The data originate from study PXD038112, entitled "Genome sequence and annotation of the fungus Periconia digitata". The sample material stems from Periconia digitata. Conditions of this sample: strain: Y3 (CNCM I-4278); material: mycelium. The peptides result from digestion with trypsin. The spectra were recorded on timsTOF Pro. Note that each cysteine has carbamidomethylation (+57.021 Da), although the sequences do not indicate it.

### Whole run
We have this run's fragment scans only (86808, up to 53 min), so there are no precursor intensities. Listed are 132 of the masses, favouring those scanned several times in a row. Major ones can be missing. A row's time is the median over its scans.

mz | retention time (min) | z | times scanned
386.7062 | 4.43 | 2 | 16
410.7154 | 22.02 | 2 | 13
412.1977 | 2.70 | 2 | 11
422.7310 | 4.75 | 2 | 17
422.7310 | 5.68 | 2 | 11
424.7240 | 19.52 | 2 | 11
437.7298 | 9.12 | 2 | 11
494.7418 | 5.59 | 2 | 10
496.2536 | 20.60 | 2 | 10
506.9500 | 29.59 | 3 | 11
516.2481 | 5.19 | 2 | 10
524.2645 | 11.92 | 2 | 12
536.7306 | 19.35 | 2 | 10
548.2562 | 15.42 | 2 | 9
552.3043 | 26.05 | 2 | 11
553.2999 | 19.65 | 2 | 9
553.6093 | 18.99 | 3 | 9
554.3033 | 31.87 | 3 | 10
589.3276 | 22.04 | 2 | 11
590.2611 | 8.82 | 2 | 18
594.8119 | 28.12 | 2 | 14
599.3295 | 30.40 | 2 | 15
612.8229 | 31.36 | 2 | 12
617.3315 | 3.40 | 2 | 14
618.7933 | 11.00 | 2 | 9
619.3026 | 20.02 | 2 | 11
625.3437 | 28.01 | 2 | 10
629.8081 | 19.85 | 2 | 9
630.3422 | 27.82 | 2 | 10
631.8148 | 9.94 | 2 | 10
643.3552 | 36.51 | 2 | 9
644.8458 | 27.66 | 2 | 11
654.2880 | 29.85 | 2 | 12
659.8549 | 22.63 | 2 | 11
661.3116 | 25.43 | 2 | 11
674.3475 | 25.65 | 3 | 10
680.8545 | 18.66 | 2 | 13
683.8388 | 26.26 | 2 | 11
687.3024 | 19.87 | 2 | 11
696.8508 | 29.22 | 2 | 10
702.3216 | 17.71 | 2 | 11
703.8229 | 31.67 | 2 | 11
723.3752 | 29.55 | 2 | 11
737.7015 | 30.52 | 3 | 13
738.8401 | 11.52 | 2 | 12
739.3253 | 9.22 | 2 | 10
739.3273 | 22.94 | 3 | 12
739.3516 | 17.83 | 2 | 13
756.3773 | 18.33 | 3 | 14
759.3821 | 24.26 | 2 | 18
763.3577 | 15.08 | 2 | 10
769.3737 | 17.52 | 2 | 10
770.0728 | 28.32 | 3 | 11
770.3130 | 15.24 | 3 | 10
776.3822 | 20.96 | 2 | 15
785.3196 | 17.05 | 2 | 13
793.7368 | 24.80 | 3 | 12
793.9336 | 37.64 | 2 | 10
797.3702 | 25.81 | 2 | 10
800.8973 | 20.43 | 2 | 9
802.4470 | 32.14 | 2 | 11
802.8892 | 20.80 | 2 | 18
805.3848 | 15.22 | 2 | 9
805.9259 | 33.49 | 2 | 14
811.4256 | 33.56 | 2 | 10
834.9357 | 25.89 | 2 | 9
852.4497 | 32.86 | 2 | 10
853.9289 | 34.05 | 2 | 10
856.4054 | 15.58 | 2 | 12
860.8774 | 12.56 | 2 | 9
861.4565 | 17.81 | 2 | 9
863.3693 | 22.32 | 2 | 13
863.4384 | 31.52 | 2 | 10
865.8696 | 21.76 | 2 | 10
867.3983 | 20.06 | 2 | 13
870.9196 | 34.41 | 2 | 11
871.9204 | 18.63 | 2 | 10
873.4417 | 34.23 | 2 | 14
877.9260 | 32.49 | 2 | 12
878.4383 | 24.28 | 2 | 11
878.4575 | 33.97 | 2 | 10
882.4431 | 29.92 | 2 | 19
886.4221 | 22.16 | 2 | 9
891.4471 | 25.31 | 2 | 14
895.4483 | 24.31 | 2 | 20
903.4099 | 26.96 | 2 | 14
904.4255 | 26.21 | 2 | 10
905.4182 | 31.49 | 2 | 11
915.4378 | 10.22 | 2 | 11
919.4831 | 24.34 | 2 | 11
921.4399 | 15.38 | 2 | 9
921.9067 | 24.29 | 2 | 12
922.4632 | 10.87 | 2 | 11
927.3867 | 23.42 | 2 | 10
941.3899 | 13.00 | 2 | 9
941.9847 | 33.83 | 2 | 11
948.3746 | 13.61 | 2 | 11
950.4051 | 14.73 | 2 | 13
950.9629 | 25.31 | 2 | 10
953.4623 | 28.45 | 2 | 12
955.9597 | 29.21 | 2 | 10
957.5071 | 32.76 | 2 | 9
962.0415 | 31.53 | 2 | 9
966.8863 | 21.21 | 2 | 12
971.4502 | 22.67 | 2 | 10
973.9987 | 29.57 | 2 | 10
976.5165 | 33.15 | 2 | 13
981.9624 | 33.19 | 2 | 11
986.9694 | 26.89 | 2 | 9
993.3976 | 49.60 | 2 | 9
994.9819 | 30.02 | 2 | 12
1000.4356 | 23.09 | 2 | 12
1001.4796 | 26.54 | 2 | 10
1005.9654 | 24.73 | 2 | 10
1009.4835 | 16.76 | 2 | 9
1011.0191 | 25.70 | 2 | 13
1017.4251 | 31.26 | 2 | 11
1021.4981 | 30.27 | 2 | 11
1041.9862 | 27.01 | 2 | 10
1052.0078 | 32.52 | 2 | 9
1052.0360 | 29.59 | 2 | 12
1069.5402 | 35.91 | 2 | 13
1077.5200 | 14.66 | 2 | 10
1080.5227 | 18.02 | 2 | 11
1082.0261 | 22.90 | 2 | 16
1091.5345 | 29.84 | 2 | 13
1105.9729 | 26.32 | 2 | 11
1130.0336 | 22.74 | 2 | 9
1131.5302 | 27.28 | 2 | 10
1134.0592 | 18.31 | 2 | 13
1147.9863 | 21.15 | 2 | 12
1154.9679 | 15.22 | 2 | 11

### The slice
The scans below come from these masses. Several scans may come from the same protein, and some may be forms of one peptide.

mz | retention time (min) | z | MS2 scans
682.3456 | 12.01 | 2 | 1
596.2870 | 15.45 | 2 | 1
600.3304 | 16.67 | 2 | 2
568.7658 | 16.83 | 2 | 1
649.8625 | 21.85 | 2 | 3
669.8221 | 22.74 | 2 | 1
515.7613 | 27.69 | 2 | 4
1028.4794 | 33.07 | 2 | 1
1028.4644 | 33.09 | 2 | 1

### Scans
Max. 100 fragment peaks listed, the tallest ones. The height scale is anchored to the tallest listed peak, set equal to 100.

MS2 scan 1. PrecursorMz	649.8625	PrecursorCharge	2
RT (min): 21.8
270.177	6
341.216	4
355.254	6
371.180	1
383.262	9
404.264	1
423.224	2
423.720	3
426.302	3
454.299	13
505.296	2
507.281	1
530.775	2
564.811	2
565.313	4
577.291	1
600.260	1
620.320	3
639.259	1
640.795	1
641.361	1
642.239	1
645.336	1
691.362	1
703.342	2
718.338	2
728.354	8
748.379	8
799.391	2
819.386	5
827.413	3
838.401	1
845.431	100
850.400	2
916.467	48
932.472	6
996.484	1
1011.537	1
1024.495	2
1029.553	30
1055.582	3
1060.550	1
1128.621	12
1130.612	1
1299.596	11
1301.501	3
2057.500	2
Peak annotations:
mz,ion
505.296,y5
620.320,y6 +D
691.362,y7 +A
748.379,y8 +G
845.431,y9 +P
423.224,y9 2+
916.467,y10 +A
1029.553,y11 +I
1128.621,y12 +V
564.811,y12 2+
270.177,b3 +AVV
383.262,b4 +I
454.299,b5 +A
827.413,y9-H2O
1011.537,y11-H2O
426.302,a5
Interpretation: AVVIAPGADTTGKV - near certain

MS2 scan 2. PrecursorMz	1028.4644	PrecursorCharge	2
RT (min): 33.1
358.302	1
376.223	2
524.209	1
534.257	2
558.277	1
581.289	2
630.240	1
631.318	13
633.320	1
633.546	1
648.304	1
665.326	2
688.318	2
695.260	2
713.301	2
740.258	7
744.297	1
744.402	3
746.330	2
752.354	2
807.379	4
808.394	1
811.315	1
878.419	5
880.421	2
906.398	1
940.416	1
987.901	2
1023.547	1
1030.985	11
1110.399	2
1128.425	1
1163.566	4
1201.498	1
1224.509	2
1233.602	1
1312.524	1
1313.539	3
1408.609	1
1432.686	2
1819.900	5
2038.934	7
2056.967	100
Peak annotations:
mz,ion
534.257,y4
631.318,y5 +P
744.402,y6 +L
524.209,b5
811.315,b8 +TDA
1128.425,b11 +TDT
Interpretation: TGDYSTDATDTLALPNSWK - very likely

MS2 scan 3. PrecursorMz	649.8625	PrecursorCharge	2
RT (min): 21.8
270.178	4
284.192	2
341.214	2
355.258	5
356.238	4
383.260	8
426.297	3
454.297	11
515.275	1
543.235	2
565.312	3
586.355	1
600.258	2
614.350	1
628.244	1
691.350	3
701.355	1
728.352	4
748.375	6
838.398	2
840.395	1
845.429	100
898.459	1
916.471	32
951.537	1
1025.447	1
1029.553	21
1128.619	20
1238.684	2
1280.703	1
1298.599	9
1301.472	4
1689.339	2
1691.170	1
The same precursor as scan 1 and at about the same time. Shared peaks include scan 1's b4, b5, y7, y8, y9, y10, y11 and y12.
Peak annotations:
mz,ion
691.350,y7
748.375,y8 +G
845.429,y9 +P
916.471,y10 +A
1029.553,y11 +I
515.275,y11 2+
1128.619,y12 +V
614.350,y13 2+ +V
270.178,b3 +AVV
383.260,b4 +I
454.297,b5 +A
898.459,y10-H2O
284.192,int(VIA)
543.235,int(PGADTT)
Interpretation: AVVIAPGADTTGKV - near certain

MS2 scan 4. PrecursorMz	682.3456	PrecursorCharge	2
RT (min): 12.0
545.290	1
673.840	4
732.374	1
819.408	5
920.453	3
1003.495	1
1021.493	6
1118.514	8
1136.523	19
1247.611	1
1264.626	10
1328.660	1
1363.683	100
Peak annotations:
mz,ion
732.374,y6
819.408,y7 +S
920.453,y8 +T
1021.493,y9 +T
1136.523,y10 +D
1264.626,y11 +K
545.290,b5
1003.495,b9
1118.514,b10 +D
1247.611,y11-NH3
673.840,precursor-NH3 2+
1363.683,precursor
Interpretation: VKDTTSLEEDVK - near certain

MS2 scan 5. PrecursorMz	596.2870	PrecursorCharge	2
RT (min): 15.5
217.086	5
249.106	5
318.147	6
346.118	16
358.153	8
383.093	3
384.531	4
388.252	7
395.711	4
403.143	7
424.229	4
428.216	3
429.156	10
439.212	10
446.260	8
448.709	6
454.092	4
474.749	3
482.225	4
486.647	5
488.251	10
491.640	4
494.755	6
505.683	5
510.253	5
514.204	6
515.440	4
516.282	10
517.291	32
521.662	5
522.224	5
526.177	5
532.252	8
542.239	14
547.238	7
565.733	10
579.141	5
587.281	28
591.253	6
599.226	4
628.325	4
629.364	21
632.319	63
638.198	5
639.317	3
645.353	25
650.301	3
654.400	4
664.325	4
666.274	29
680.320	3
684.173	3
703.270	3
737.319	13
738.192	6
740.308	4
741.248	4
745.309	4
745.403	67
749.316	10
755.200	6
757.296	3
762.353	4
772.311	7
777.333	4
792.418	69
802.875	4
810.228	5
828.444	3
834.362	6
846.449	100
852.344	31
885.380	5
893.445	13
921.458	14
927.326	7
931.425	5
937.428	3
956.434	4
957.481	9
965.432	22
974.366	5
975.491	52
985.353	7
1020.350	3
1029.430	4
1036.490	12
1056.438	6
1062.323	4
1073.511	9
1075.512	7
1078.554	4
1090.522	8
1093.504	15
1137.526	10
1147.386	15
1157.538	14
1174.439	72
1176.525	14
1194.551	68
Peak annotations:
mz,ion
388.252,y4
517.291,y5 +E
632.319,y6 +D
745.403,y7 +I
846.449,y8 +T
975.491,y9 +E
488.251,y9 2+
1090.522,y10 +D
346.118,b3 +TDE
828.444,y8-H2O
957.481,y9-H2O
429.156,b4-H2O
542.239,b5-H2O
885.380,b8-H2O
587.281,precursor-H2O 2+
Interpretation: TDETIDEVAAK - near certain

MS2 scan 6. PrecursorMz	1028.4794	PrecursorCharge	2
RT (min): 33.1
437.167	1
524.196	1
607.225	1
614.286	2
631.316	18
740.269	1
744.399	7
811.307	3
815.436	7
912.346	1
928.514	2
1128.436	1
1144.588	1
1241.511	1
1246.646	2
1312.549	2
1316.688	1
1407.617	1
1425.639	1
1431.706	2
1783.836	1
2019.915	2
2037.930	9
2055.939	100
The same precursor as scan 2 and at about the same time. Recurring here: that scan's b5, b8, b11, y5 and y6.
Peak annotations:
mz,ion
631.316,y5
744.399,y6 +L
815.436,y7 +A
928.514,y8 +L
1144.588,y10 +DT
1316.688,y12 +AT
1431.706,y13 +D
437.167,b4
524.196,b5 +S
740.269,b7 +TD
811.307,b8 +A
912.346,b9 +T
1128.436,b11 +DT
1241.511,b12 +L
1312.549,b13 +A
1425.639,b14 +L
614.286,y5-NH3
1407.617,b14-H2O
2055.939,precursor
Interpretation: TGDYSTDATDTLALPNSWK - near certain

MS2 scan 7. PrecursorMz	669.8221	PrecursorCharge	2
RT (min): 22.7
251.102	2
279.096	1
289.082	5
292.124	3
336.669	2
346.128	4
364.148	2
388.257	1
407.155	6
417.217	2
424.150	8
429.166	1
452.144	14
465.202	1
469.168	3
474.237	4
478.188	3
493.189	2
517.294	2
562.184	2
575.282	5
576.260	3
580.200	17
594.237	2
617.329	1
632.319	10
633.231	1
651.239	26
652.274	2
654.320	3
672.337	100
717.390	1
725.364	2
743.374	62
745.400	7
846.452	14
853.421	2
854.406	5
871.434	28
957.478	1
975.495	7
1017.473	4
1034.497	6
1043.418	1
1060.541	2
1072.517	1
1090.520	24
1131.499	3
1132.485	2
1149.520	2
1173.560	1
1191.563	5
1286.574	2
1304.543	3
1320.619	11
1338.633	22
Against scan 5, the neutral mass is about 147.07 Da heavier. Shared peaks include that scan's y4, y5, y6, y7, y8, y9 and y10. Shifted by that mass: that scan's b3 to 493.189 (b4 here).
Peak annotations:
mz,ion
388.257,y4
517.294,y5 +E
632.319,y6 +D
745.400,y7 +I
846.452,y8 +T
975.495,y9 +E
1090.520,y10 +D
1191.563,y11 +T
364.148,b3 +FTD
493.189,b4 +E
594.237,b5 +T
957.478,y9-H2O
1072.517,y10-H2O
1173.560,y11-H2O
1338.633,precursor
Interpretation: FTDETIDEVAAK - near certain

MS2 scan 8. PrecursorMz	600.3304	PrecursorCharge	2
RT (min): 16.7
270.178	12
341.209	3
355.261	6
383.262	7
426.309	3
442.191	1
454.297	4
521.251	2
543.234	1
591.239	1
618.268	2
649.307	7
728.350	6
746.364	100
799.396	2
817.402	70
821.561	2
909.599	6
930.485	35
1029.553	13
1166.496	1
Against scan 1, the neutral mass is about 99.06 Da lighter. Shared peaks include that scan's b3, b4 and b5. Moved by the same mass: scan 1's y6 to 521.251 (y5 here), y8 to 649.307 (y7 here), y9 to 746.364 (y8 here), y10 to 817.402 (y9 here), y11 to 930.485 (y10 here).
Peak annotations:
mz,ion
521.251,y5
649.307,y7 +GA
746.364,y8 +P
817.402,y9 +A
930.485,y10 +I
1029.553,y11 +V
270.178,b3 +AVV
383.262,b4 +I
454.297,b5 +A
728.350,y8-H2O
799.396,y9-H2O
442.191,int(PGADT)
543.234,int(PGADTT)
Interpretation: AVVIAPGADTTGK - near certain

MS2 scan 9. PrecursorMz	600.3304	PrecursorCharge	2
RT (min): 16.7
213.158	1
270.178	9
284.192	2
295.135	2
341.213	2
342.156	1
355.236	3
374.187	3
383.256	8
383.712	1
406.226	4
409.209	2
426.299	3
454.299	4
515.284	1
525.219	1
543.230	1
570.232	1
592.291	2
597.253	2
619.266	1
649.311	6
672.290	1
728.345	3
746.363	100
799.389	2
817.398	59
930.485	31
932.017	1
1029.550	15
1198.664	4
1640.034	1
The same precursor as scan 8 and at about the same time. Recurring here: scan 8's b3, b5, y7, y8, y9, y10 and y11.
Peak annotations:
mz,ion
406.226,y4
592.291,y6 +AD
649.311,y7 +G
746.363,y8 +P
817.398,y9 +A
409.209,y9 2+
930.485,y10 +I
1029.550,y11 +V
515.284,y11 2+
270.178,b3 +AVV
454.299,b5 +IA
728.345,y8-H2O
799.389,y9-H2O
213.158,int(VI)
Interpretation: AVVIAPGADTTGK - near certain

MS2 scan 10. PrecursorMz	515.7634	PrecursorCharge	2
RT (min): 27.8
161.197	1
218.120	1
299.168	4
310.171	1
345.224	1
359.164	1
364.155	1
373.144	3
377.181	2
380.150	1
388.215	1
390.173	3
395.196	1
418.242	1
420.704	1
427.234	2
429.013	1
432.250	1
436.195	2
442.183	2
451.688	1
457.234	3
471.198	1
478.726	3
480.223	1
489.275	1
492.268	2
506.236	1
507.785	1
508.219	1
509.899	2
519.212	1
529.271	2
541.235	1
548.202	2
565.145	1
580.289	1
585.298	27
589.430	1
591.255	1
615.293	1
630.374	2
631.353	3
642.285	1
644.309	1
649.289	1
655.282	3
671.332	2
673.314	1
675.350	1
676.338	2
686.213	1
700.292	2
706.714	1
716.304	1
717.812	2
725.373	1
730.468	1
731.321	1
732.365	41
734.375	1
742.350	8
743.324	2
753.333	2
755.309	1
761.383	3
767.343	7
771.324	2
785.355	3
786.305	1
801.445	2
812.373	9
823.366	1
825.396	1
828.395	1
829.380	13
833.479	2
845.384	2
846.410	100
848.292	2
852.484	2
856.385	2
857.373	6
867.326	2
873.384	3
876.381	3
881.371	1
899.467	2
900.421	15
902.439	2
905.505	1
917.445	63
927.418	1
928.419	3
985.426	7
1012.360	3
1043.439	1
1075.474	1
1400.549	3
Peak annotations:
mz,ion
310.171,y2 +YK
457.234,y3 +F
585.298,y5 +AG
732.365,y6 +F
846.410,y7 +N
917.445,y8 +A
299.168,b3 +LAN
829.380,y7-NH3
900.421,y8-NH3
390.173,int(NFAG)
Interpretation: LANFAGFYK - near certain

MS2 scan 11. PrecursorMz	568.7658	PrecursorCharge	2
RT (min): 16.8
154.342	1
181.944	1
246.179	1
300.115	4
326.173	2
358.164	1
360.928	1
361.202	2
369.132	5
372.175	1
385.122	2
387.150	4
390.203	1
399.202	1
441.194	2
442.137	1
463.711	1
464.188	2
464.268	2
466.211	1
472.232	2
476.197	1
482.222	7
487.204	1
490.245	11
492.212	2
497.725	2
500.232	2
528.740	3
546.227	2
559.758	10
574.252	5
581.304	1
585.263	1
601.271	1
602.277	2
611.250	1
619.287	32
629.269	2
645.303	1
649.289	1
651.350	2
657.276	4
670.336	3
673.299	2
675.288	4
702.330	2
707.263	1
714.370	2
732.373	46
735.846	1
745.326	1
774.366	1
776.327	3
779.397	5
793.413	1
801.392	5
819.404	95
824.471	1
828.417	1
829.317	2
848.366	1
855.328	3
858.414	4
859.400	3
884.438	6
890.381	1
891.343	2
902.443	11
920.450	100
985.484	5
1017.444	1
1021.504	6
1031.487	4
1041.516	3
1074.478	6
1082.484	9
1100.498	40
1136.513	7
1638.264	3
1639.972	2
Against scan 4, the neutral mass is about 227.16 Da lighter. The peaks in common include scan 4's y6, y7, y8 and y9. Shifted by that mass: scan 4's b9 to 776.327 (b7 here), b10 to 891.343 (b8 here).
Peak annotations:
mz,ion
246.179,y2 +VK
361.202,y3 +D
490.245,y4 +E
619.287,y5 +E
732.373,y6 +L
819.404,y7 +S
920.450,y8 +T
1021.504,y9 +T
776.327,b7
891.343,b8 +D
472.232,y4-H2O
601.271,y5-H2O
714.370,y6-H2O
801.392,y7-H2O
902.443,y8-H2O
300.115,b3-H2O
387.150,b4-H2O
500.232,b5-H2O
629.269,b6-H2O
559.758,precursor-H2O 2+
372.175,int(LEE)
Interpretation: DTTSLEEDVK - near certain

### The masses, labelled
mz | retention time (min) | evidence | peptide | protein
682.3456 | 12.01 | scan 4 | VKDTTSLEEDVK | MFS general substrate transporter (A0A9W4USD2)
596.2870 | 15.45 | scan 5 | TDETIDEVAAK | MFS general substrate transporter (A0A9W4USD2)
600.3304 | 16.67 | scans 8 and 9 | AVVIAPGADTTGK | MFS general substrate transporter (A0A9W4USD2)
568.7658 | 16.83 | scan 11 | DTTSLEEDVK | MFS general substrate transporter (A0A9W4USD2)
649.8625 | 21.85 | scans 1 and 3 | AVVIAPGADTTGKV | MFS general substrate transporter (A0A9W4USD2)
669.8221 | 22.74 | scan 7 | FTDETIDEVAAK | MFS general substrate transporter (A0A9W4USD2)
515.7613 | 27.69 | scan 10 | LANFAGFYK | MFS general substrate transporter (A0A9W4USD2)
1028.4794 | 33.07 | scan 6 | TGDYSTDATDTLALPNSWK | MFS general substrate transporter (A0A9W4USD2)
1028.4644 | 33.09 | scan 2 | TGDYSTDATDTLALPNSWK | MFS general substrate transporter (A0A9W4USD2)

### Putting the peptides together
- Scans 1, 2, 3, 4, 5, 6, 7, 8, 9, 10 and 11: 8 peptides of MFS general substrate transporter (PDIGIT_LOCUS13770, A0A9W4USD2). These scans cover residues 16-34, 414-422 and 468-505 of its 505 residues.